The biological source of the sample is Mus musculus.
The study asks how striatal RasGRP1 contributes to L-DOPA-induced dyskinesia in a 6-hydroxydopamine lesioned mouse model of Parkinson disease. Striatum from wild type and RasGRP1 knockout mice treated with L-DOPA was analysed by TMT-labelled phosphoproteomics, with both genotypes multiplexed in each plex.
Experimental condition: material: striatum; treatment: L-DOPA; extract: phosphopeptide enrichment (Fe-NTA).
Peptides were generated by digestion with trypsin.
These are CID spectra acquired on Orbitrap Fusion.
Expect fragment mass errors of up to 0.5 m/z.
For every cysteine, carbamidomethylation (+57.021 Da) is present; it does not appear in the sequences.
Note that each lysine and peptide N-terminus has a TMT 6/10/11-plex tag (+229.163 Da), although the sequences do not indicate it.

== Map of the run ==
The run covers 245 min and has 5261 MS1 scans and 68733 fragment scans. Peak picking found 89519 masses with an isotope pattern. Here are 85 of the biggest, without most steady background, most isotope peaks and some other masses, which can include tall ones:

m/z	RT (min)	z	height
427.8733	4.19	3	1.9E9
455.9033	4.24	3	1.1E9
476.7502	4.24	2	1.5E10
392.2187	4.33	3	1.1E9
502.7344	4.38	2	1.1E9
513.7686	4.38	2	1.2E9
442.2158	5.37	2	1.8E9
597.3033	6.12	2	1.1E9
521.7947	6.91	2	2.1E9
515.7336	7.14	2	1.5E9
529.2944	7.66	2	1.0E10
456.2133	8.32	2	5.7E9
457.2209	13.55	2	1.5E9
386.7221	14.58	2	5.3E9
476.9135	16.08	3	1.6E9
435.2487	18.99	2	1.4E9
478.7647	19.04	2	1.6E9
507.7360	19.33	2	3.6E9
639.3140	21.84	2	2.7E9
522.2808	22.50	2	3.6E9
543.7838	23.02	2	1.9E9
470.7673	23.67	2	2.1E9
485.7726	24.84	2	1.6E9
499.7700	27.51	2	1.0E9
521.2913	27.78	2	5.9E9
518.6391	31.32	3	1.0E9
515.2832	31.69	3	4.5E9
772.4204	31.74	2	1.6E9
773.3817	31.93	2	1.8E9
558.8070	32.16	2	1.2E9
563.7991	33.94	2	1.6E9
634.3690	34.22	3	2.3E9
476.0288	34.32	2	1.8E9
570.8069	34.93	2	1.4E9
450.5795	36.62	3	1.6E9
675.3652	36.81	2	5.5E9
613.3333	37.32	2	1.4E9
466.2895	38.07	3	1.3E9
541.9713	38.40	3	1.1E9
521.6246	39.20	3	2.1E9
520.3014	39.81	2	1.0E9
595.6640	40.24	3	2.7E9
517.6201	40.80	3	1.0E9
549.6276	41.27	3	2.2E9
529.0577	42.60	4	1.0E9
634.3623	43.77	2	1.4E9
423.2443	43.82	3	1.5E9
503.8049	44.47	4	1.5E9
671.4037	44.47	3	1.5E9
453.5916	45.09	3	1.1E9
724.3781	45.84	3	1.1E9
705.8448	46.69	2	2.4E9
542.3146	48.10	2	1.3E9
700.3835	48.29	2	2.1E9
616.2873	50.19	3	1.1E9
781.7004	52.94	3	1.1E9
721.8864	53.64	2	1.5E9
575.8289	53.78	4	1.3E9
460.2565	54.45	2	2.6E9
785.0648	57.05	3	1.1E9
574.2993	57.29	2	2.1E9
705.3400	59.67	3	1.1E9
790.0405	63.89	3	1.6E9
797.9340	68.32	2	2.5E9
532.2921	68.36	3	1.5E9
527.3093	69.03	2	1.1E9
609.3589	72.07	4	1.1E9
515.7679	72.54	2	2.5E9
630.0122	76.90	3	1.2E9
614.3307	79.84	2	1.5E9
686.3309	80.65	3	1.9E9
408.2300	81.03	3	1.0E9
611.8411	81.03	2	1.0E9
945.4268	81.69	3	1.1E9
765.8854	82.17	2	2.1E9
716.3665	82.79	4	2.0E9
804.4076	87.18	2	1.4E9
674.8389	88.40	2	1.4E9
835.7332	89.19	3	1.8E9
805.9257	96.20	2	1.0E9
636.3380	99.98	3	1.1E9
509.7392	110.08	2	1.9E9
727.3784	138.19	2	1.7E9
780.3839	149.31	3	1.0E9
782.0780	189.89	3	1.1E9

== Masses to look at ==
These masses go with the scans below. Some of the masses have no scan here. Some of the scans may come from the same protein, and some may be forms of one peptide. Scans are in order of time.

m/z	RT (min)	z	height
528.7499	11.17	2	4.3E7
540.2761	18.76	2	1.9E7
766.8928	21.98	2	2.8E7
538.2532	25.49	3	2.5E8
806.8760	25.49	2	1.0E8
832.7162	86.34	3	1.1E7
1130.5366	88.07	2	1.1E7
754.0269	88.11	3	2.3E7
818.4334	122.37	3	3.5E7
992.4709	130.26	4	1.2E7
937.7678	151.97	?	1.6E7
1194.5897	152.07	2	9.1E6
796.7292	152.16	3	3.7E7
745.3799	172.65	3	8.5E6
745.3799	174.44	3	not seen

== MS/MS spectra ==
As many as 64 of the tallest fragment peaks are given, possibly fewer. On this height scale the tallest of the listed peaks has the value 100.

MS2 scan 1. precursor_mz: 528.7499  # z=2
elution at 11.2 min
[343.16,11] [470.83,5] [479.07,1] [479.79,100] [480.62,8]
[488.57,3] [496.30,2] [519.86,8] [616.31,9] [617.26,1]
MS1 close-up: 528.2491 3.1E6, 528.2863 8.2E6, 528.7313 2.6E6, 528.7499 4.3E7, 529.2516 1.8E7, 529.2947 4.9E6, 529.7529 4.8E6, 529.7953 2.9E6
Candidate peptides:
1. TSES(ph)PAR, possible
2. TS(ph)ESPAR, unlikely
3. T(ph)SESPAR, unlikely
Too few site-determining ions to place the modification firmly.
Protein: Cytoplasmic dynein 1 light intermediate chain 2 (Dync1li2, Q6PDL0), if the peptide is right
Assigned peaks, taking the likeliest candidate: y3 343.16; precursor-98^2+ 479.79; precursor-18^2+ 519.86; b4-98 616.31; b4-98 isotope 617.26

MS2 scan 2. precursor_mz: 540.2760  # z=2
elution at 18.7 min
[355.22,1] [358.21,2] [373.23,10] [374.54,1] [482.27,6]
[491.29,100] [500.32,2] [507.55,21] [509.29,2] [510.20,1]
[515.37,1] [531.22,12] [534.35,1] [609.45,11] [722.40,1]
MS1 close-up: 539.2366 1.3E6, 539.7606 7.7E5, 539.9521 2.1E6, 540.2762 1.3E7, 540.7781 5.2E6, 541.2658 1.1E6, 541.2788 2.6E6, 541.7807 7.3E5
Candidate peptides:
1. QPAT(ph)PTR, possible
Protein: Cytoplasmic dynein 1 light intermediate chain 2 (Dync1li2, Q6PDL0) (or a close relative), if the peptide is right
Assigned peaks: b1 358.21; y3 373.23; precursor-98^2+ 491.29; precursor-18^2+ 531.22; b4-98 609.45

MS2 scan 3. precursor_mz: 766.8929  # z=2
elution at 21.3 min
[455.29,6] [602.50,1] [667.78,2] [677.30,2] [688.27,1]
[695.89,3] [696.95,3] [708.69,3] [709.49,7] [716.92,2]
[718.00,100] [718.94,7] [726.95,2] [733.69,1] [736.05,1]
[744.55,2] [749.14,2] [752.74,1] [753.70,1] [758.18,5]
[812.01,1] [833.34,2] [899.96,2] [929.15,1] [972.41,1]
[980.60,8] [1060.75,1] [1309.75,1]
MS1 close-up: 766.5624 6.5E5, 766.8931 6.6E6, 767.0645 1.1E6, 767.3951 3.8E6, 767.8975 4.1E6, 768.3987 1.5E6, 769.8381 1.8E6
Candidate peptides:
1. RS(ph)PPPSPTTQR, possible
2. RSPPPS(ph)PTTQR, unlikely
Too few site-determining ions to place the modification firmly.
Protein: Dynamin-3 (Dnm3, Q8BZ98), if the peptide is right
Assigned peaks, taking the likeliest candidate: b2-98 455.29; precursor-98^2+ 718.00; precursor-18^2+ 758.18; b6-98 833.34; y9 980.60

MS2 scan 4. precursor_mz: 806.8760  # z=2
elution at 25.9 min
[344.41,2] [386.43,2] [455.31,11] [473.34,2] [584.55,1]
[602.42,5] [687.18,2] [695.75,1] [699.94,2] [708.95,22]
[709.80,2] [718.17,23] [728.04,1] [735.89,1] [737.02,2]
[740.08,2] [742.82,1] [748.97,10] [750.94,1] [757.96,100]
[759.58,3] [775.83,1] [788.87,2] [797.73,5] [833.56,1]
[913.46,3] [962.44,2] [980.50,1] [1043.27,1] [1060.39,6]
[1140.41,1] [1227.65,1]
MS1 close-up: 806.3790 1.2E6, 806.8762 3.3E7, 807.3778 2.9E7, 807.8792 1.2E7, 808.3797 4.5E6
Candidate peptides:
1. RS(ph)PPPS(ph)PTTQR, likely
2. RSPPPS(ph)PT(ph)TQR, unlikely
3. RSPPPS(ph)PTT(ph)QR, unlikely
Too few site-determining ions to place the modification firmly.
Protein: Dynamin-3 (Dnm3, Q8BZ98), if the peptide is right
Assigned peaks, taking the likeliest candidate: b2-98 455.31; y5 602.42; precursor-98^2+ 757.96; b6-98 913.46; y9 1060.39

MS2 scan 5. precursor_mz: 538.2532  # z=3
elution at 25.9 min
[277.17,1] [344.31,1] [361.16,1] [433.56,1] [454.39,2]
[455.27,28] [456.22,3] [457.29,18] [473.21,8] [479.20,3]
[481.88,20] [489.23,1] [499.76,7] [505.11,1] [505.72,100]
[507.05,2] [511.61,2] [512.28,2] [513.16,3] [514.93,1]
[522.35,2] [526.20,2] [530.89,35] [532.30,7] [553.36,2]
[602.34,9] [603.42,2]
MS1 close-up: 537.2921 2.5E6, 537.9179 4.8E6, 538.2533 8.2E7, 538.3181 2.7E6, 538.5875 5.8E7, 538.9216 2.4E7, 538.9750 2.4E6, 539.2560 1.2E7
Candidate peptides:
1. RS(ph)PPPS(ph)PTTQR, probable
Protein: Dynamin-3 (Dnm3, Q8BZ98)
Assigned peaks: b2-98 455.27; b2-98 isotope 456.22; b6-98^2+ 457.29; y8-18^2+ 473.21; y9-98^2+ 481.88; precursor-98^3+ 505.72; y9^2+ 530.89; precursor-18^3+ 532.30; b2 553.36; y5 602.34; y5 isotope 603.42

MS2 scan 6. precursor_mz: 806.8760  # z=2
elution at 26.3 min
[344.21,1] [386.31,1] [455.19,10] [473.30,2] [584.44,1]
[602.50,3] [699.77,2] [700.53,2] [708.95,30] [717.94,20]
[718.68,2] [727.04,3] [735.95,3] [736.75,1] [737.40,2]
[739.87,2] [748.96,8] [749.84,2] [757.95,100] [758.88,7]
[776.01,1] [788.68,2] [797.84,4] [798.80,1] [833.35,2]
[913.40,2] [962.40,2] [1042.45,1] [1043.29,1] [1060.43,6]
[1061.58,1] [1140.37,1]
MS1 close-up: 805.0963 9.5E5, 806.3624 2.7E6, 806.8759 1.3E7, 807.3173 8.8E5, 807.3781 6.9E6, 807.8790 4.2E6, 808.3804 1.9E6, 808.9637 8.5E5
Candidate peptides:
1. RS(ph)PPPS(ph)PTTQR, possible
2. RSPPPS(ph)PT(ph)TQR, unlikely
3. RSPPPS(ph)PTT(ph)QR, unlikely
4. RS(ph)PPPSPT(ph)TQR, unlikely
Too few site-determining ions to place the modification firmly.
Protein: Dynamin-3 (Dnm3, Q8BZ98)
Assigned peaks, taking the likeliest candidate: b2-98 455.19; y8-18^2+ 473.30; y5 602.50; precursor-98^2+ 757.95; precursor-18^2+ 797.84; b6-98 913.40; y9-98 962.40; y9 1060.43; y9 isotope 1061.58

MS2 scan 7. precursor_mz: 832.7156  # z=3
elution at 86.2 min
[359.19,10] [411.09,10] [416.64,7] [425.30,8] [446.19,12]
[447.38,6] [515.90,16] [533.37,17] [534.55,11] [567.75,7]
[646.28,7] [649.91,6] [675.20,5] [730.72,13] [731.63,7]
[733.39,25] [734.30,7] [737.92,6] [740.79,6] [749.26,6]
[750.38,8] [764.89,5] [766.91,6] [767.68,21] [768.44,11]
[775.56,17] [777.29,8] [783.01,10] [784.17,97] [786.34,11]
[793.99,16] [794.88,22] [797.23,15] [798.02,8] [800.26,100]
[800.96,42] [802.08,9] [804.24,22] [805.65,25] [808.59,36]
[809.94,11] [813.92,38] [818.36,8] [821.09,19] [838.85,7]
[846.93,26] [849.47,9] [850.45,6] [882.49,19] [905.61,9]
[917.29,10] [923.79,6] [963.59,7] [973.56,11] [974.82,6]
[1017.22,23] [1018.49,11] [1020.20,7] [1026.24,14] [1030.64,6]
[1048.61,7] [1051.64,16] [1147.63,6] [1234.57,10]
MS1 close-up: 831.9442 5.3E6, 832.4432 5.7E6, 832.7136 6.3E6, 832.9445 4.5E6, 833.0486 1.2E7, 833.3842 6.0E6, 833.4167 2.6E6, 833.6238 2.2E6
Candidate peptides:
1. RQS(ph)S(ph)VTSQSQDVASLSSPSR, possible
2. RQS(ph)SVTSQS(ph)QDVASLSSPSR, unlikely
3. RQS(ph)SVTS(ph)QSQDVASLSSPSR, unlikely
4. RQSS(ph)VTSQS(ph)QDVASLSSPSR, unlikely
Too few site-determining ions to place the modification firmly.
Protein: Calcium-transporting ATPase (Atp2b2, S4R1C4), if the peptide is right
Assigned peaks, taking the likeliest candidate: y3 359.19; b5-98^2+ 425.30; y4 446.19; y5 533.37; y6 646.28; y7 733.39; y7 isotope 734.30; b4-98 750.38; y15^2+ 775.56; y8-18 786.34; b11^2+ 797.23; precursor-98^3+ 800.26; y8 804.24; b12^2+ 846.93; b5-98 849.47; b5-98 isotope 850.45; b13^2+ 882.49; b15-18^2+ 973.56; y10 1018.49; b16^2+ 1026.24; b6 1048.61

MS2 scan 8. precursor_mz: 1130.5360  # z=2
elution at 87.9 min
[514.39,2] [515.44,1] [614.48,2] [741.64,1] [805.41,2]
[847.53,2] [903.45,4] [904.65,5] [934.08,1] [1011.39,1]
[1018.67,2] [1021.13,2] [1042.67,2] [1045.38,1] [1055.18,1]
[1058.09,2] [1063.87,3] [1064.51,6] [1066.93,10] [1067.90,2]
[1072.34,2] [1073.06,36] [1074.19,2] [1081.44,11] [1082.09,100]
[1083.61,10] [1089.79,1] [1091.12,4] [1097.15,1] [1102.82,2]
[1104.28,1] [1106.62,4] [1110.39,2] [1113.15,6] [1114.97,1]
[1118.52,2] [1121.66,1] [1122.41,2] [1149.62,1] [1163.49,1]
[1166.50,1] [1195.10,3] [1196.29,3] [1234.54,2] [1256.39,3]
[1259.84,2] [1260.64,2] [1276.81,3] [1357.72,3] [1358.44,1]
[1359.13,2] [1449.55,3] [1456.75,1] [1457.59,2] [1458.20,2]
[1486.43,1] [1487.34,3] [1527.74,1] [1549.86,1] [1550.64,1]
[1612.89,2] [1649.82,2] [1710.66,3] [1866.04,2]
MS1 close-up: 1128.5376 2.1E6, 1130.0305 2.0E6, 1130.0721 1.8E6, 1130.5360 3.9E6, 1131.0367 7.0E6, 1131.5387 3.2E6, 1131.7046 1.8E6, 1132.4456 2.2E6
Candidate peptides:
1. QS(ph)SVTSQSQDVASLSSPSR, unlikely
2. QSS(ph)VTSQSQDVASLSSPSR, unlikely
3. QSSVTS(ph)QSQDVASLSSPSR, unlikely
4. QSSVTSQS(ph)QDVASLSSPSR, unlikely
Too few site-determining ions to place the modification firmly.
Protein: Calcium-transporting ATPase (Atp2b2, S4R1C4), if the peptide is right
Assigned peaks, taking the likeliest candidate: b3-98 514.39; y9 903.45; precursor-98^2+ 1081.44; b10 1357.72; b14-17 1710.66

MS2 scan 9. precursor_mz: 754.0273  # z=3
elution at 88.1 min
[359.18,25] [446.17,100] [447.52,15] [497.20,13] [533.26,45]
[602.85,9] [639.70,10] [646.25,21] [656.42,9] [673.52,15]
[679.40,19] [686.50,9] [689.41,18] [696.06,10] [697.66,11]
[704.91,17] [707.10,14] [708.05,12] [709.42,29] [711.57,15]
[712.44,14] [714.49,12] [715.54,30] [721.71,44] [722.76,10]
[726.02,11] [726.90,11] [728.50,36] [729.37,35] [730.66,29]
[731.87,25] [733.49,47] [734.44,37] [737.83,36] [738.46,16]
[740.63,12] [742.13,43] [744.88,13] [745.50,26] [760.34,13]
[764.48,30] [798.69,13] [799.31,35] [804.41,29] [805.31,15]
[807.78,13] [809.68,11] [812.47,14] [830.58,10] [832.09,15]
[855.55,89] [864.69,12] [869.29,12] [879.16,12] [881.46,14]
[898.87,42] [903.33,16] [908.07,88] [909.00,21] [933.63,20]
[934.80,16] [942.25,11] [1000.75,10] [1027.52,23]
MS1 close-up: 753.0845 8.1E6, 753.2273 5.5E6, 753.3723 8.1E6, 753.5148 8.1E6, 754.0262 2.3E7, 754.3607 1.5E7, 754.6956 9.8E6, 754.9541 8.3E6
Candidate peptides:
1. QS(ph)SVTSQSQDVASLSSPSR, likely
2. QSS(ph)VTSQSQDVASLSSPSR, unlikely
Too few site-determining ions to place the modification firmly.
Protein: Calcium-transporting ATPase (Atp2b2, S4R1C4)
Assigned peaks, taking the likeliest candidate: y3 359.18; y4 446.17; a2 497.20; y5 533.26; y6 646.25; b10^2+ 679.40; b12-98^2+ 715.54; precursor-98^3+ 721.71; y7 733.49; b12^2+ 764.48; y8 804.41; y8 isotope 805.31; b13^2+ 807.78; b5 812.47; b14-18^2+ 855.55; b14^2+ 864.69; b6-18 881.46; b15-18^2+ 898.87; b15^2+ 908.07; b7 1027.52

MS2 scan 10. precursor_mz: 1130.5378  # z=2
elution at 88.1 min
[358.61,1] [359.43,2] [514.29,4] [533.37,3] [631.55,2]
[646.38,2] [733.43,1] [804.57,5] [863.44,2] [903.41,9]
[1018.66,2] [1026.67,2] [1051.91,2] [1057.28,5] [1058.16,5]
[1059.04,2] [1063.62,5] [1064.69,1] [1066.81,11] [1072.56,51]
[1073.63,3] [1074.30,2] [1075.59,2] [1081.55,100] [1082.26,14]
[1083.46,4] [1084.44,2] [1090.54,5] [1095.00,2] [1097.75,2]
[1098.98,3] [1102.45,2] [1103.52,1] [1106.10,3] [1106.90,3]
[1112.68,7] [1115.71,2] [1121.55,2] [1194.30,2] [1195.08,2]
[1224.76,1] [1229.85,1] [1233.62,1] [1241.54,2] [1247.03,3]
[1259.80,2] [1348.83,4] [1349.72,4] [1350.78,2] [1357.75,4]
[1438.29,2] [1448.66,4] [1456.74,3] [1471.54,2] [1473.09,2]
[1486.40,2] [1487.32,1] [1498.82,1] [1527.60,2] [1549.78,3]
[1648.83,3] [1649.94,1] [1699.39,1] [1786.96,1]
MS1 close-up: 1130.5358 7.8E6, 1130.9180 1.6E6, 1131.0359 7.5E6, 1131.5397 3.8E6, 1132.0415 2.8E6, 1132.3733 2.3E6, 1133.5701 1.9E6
Candidate peptides:
1. QSS(ph)VTSQSQDVASLSSPSR, possible
2. QS(ph)SVTSQSQDVASLSSPSR, unlikely
3. QSSVT(ph)SQSQDVASLSSPSR, unlikely
Too few site-determining ions to place the modification firmly.
Protein: Calcium-transporting ATPase (Atp2b2, S4R1C4)
Assigned peaks, taking the likeliest candidate: y3 359.43; b3-98 514.29; y5 533.37; y8 804.57; y9 903.41; precursor-98^2+ 1081.55; b8-17 1097.75; b10-98 1259.80; b10 1357.75; y14 1448.66; b11 1456.74; b12 1527.60; y15 1549.78; y16 1648.83; y16 isotope 1649.94

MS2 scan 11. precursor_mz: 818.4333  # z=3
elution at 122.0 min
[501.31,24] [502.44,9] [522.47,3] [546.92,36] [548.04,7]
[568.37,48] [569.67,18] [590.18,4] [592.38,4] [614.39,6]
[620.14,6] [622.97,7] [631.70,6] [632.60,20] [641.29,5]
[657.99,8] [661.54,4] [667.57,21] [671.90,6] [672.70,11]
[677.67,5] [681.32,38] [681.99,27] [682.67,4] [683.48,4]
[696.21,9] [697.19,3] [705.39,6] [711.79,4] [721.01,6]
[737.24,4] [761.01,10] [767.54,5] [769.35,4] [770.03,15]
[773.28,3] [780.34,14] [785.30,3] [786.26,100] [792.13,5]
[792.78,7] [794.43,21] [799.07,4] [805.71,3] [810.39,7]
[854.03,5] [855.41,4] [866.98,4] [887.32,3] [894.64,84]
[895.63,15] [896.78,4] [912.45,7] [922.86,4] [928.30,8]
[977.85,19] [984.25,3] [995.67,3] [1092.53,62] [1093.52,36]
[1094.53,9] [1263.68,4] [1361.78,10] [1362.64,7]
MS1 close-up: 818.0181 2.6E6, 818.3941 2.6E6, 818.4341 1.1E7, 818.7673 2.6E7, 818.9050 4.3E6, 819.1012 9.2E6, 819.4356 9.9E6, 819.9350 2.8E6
Candidate peptides:
1. RLSPPGGSGS(ph)GVPGGGPLLPTAGR, possible
2. RLSPPGGS(ph)GSGVPGGGPLLPTAGR, unlikely
3. RLS(ph)PPGGSGSGVPGGGPLLPTAGR, unlikely
Too few site-determining ions to place the modification firmly.
Protein: Neuroligin-2 (Nlgn2, Q69ZK9)
Assigned peaks, taking the likeliest candidate: y5 501.31; y5 isotope 502.44; y12^2+ 546.92; b3-18 568.37; y6 614.39; b12-98^2+ 632.60; b12^2+ 681.32; b4 683.48; y17^2+ or b5 780.34; precursor-98^3+ 786.26; b7 894.64; b7 isotope 895.63; b19-98^2+ 928.30; y22^2+ 977.85; y11 995.67; y12 1092.53; y12 isotope 1093.52; b12-98 1263.68; b12 1361.78; b12 isotope 1362.64

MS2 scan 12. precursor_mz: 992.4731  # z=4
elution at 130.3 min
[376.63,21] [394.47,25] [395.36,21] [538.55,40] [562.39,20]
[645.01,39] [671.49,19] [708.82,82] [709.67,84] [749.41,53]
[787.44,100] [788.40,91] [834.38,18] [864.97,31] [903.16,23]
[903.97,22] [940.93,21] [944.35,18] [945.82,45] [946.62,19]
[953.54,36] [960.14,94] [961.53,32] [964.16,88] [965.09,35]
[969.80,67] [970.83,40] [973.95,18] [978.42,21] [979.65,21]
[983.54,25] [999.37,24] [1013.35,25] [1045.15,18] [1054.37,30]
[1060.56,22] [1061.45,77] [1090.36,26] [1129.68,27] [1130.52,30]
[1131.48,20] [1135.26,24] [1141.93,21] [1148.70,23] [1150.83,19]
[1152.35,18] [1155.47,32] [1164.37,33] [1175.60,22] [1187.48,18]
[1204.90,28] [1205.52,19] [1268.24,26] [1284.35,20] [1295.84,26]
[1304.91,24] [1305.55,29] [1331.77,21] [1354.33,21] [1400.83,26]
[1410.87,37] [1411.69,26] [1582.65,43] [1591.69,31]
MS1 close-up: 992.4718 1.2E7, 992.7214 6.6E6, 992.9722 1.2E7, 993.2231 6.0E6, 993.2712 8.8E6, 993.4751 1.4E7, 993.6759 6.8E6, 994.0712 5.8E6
Candidate peptides:
1. REESPMDVDQPS(ph)PSAQDTQSIVISDGTPQGEK, possible
2. REESPMDVDQPSPS(ph)AQDTQSIVISDGTPQGEK, unlikely
3. REESPMDVDQPSPSAQDTQS(ph)IVISDGTPQGEK, unlikely
Too few site-determining ions to place the modification firmly.
Protein: E3 ubiquitin-protein ligase HUWE1 (Huwe1, Q7TMY8), if the peptide is right
Assigned peaks, taking the likeliest candidate: y5^2+ 394.47; y3 562.39; b9^2+ 645.01; b10^2+ 708.82; y5 787.44; b16-98^2+ 983.54; y8 1060.56; b17^2+ 1090.36; y20-18^2+ 1135.26; b19-98^2+ or b8-18 1155.47; b19^2+ 1204.90; b21-18^2+ 1295.84; b21^2+ 1304.91; b22-98^2+ 1305.55; b22^2+ 1354.33; b23^2+ 1410.87; b12-98 1582.65

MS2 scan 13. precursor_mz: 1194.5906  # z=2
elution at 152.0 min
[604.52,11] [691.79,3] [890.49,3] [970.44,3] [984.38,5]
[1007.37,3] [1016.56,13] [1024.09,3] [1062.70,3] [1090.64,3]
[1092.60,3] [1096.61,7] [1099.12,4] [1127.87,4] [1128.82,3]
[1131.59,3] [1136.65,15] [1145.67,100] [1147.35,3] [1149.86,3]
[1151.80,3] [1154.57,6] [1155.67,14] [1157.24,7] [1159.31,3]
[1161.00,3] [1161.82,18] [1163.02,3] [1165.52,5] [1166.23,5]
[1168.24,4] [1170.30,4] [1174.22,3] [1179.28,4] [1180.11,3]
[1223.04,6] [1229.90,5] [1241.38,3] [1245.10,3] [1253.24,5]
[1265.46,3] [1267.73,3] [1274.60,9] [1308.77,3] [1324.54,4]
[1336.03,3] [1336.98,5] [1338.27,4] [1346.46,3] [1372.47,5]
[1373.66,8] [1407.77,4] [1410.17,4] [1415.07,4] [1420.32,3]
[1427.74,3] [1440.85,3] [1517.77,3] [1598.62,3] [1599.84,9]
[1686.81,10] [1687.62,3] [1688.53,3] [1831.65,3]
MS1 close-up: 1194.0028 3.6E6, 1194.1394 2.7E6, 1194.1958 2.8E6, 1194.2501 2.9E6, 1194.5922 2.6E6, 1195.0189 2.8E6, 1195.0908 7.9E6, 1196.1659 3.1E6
Candidate peptides:
1. QYTS(ph)PEEIDAQLQAEK, possible
2. QYT(ph)SPEEIDAQLQAEK, unlikely
Too few site-determining ions to place the modification firmly.
Protein: 28 kDa heat- and acid-stable phosphoprotein (Pdap1, Q3UHX2)
Assigned peaks, taking the likeliest candidate: b3-18 604.52; y7 1016.56; y8 1131.59; precursor-98^2+ 1145.67; b9-98 1274.60; b9 1372.47; y10 1373.66; y12 1599.84

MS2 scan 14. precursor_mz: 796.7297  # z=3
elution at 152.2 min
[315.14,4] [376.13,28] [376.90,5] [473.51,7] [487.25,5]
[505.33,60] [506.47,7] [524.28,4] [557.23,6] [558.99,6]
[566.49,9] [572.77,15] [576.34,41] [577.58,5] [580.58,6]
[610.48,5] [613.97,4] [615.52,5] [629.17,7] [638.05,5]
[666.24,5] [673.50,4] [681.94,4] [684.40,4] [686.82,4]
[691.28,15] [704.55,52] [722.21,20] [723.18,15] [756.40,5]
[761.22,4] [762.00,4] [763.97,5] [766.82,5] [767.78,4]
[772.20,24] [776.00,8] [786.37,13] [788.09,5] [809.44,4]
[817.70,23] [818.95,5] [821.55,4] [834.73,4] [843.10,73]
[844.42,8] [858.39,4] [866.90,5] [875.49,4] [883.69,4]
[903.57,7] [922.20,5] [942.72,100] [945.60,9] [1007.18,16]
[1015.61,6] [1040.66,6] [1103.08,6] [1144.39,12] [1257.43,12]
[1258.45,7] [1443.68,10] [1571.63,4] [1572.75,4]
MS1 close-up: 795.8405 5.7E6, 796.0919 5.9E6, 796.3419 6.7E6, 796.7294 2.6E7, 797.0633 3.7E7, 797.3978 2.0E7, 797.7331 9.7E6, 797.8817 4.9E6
Candidate peptides:
1. QYTS(ph)PEEIDAQLQAEK, likely
2. QYT(ph)SPEEIDAQLQAEK, unlikely
3. QY(ph)TSPEEIDAQLQAEK, unlikely
Too few site-determining ions to place the modification firmly.
Protein: 28 kDa heat- and acid-stable phosphoprotein (Pdap1, Q3UHX2)
Assigned peaks, taking the likeliest candidate: y1 376.13; y6^2+ 473.51; y2-18 487.25; y2 505.33; y2 isotope 506.47; y8^2+ 566.49; b7^2+ 572.77; y3 576.34; b8-98^2+ 580.58; b9-98^2+ 638.05; b10-98^2+ 673.50; b9^2+ 686.82; b4-98 691.28; y4 704.55; b10^2+ 722.21; b4-17 772.20; b11^2+ 786.37; y5 817.70; b12^2+ 843.10; b14^2+ 942.72; y6 945.60; b15^2+ or y15-18^2+ 1007.18; b6 1015.61; b7 1144.39; b8 1257.43; b8 isotope 1258.45; b10 1443.68; b11 1571.63; b11 isotope 1572.75

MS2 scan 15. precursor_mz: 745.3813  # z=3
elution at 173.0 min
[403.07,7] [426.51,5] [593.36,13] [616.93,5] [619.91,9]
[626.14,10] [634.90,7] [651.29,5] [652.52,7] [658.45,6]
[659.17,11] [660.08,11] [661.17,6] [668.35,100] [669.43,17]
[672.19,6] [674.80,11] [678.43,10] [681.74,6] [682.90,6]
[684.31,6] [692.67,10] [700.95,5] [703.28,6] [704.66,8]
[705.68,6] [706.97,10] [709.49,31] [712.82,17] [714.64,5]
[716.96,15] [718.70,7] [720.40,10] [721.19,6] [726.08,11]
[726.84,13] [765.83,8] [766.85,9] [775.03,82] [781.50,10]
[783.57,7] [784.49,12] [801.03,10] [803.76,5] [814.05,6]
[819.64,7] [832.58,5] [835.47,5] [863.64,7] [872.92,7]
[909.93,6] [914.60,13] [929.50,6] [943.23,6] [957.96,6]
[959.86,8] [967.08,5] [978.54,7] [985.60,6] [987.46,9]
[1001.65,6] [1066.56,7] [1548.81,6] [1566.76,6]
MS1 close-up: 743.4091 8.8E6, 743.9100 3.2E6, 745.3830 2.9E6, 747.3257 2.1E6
Candidate peptides:
1. VSLSNALSS(ph)PTSLPPAAAGQG, likely
2. VSLSNALSSPT(ph)SLPPAAAGQG, unlikely
Too few site-determining ions to place the modification firmly.
Protein: Calcium-transporting ATPase (Atp2b2, S4R1C4)
Assigned peaks, taking the likeliest candidate: y5 403.07; b11-98^2+ 634.90; y8-17 651.29; y8 668.35; y8 isotope 669.43; b11-18^2+ 674.80; b12-98^2+ 678.43; precursor-98^3+ 712.82; b13-18^2+ 775.03; y9 781.50; b7 914.60; b19-98^2+ 967.08; b18-18^2+ 978.54; b18^2+ 987.46; b8 1001.65; y12 1066.56; b13-18 1548.81; b13 1566.76

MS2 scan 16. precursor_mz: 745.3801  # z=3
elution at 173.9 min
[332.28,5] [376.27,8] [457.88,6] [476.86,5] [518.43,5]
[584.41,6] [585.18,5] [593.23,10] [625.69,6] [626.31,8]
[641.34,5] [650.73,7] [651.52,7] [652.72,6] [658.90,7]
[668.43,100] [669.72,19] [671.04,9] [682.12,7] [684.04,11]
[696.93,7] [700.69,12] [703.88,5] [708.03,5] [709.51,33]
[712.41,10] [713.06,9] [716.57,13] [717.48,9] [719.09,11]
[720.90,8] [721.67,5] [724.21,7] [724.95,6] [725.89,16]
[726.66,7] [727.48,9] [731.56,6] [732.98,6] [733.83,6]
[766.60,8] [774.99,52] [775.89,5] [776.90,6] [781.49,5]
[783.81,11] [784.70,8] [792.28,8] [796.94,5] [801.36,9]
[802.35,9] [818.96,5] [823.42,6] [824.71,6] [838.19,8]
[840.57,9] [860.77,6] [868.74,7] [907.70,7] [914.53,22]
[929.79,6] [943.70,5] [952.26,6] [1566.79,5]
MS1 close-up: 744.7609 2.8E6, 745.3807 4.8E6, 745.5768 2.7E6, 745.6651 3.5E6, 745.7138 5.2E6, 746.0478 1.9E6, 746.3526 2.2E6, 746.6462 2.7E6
Candidate peptides:
1. VSLSNALSS(ph)PTSLPPAAAGQG, likely
2. VSLSNALS(ph)SPTSLPPAAAGQG, unlikely
3. VSLSNALSSPT(ph)SLPPAAAGQG, unlikely
Too few site-determining ions to place the modification firmly.
Protein: Calcium-transporting ATPase (Atp2b2, S4R1C4)
Assigned peaks, taking the likeliest candidate: y4 332.28; b10-98^2+ 584.41; y8 668.43; b11^2+ 684.04; b5-18 712.41; precursor-98^3+ 713.06; b12^2+ 727.48; b13-18^2+ 774.99; y9 781.49; b13^2+ or b14-98^2+ 783.81; b6 801.36; b14-18^2+ 823.42; b7 914.53; b13 1566.79

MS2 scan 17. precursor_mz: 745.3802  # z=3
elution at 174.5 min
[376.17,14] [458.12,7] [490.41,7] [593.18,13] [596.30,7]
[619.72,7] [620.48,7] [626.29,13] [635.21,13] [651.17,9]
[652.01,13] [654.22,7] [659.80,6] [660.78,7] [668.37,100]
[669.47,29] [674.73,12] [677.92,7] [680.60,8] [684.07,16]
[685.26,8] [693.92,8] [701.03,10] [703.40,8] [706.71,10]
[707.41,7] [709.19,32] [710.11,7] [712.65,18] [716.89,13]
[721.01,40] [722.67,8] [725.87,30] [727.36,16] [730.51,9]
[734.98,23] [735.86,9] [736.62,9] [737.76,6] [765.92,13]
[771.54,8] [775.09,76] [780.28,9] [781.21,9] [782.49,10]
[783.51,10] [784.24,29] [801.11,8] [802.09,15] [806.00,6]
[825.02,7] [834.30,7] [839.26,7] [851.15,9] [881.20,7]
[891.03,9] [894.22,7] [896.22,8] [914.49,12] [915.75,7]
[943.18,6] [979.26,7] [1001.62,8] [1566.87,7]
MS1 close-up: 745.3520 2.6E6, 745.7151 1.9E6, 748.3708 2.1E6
Candidate peptides:
1. VSLSNALSS(ph)PTSLPPAAAGQG, likely
2. VSLSNALSSPT(ph)SLPPAAAGQG, unlikely
Too few site-determining ions to place the modification firmly.
Protein: Calcium-transporting ATPase (Atp2b2, S4R1C4)
Assigned peaks, taking the likeliest candidate: b11-98^2+ 635.21; y8 668.37; y8 isotope 669.47; b11^2+ 684.07; b12^2+ 727.36; b5 730.51; b13-98^2+ 734.98; b13-18^2+ 775.09; b13^2+ 784.24; b15^2+ 881.20; b7 914.49; b17-18^2+ 943.18; b8 1001.62; b13 1566.87

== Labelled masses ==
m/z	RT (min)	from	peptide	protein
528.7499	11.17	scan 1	TSES(ph)PAR (only a guess)	Dync1li2, if the peptide is right
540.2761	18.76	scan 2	QPAT(ph)PTR (only a guess)	Dync1li2 (or a close relative), if the peptide is right
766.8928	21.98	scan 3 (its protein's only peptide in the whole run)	RS(ph)PPPSPTTQR (only a guess)	Dnm3, if the peptide is right (rests on one peptide)
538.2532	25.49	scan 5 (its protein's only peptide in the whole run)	RS(ph)PPPS(ph)PTTQR	Dnm3 (rests on one peptide)
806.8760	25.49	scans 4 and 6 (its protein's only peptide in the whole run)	RS(ph)PPPS(ph)PTTQR (uncertain)	Dnm3, if the peptide is right (rests on one peptide)
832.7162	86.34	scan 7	RQS(ph)S(ph)VTSQSQDVASLSSPSR (uncertain)	Atp2b2, if the peptide is right
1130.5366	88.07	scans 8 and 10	QSS(ph)VTSQSQDVASLSSPSR (site uncertain)	Atp2b2
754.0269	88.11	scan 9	QS(ph)SVTSQSQDVASLSSPSR (site uncertain)	Atp2b2
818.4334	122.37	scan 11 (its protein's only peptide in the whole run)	RLSPPGGSGS(ph)GVPGGGPLLPTAGR (site uncertain)	Nlgn2 (rests on one peptide)
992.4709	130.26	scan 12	REESPMDVDQPS(ph)PSAQDTQSIVISDGTPQGEK (uncertain)	Huwe1, if the peptide is right
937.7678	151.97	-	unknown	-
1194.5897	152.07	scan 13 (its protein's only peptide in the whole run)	QYTS(ph)PEEIDAQLQAEK (site uncertain)	Pdap1 (rests on one peptide)
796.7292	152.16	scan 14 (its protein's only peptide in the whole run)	QYTS(ph)PEEIDAQLQAEK (site uncertain)	Pdap1 (rests on one peptide)
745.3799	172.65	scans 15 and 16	VSLSNALSS(ph)PTSLPPAAAGQG (site uncertain)	Atp2b2
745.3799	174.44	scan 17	VSLSNALSS(ph)PTSLPPAAAGQG (site uncertain)	Atp2b2

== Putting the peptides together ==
- Scans 9, 10, 15, 16 and 17: 2 peptides of Calcium-transporting ATPase (Atp2b2, S4R1C4). These scans cover residues 1115-1154 of its 1154 residues. Scans 7 and 8 may belong here too.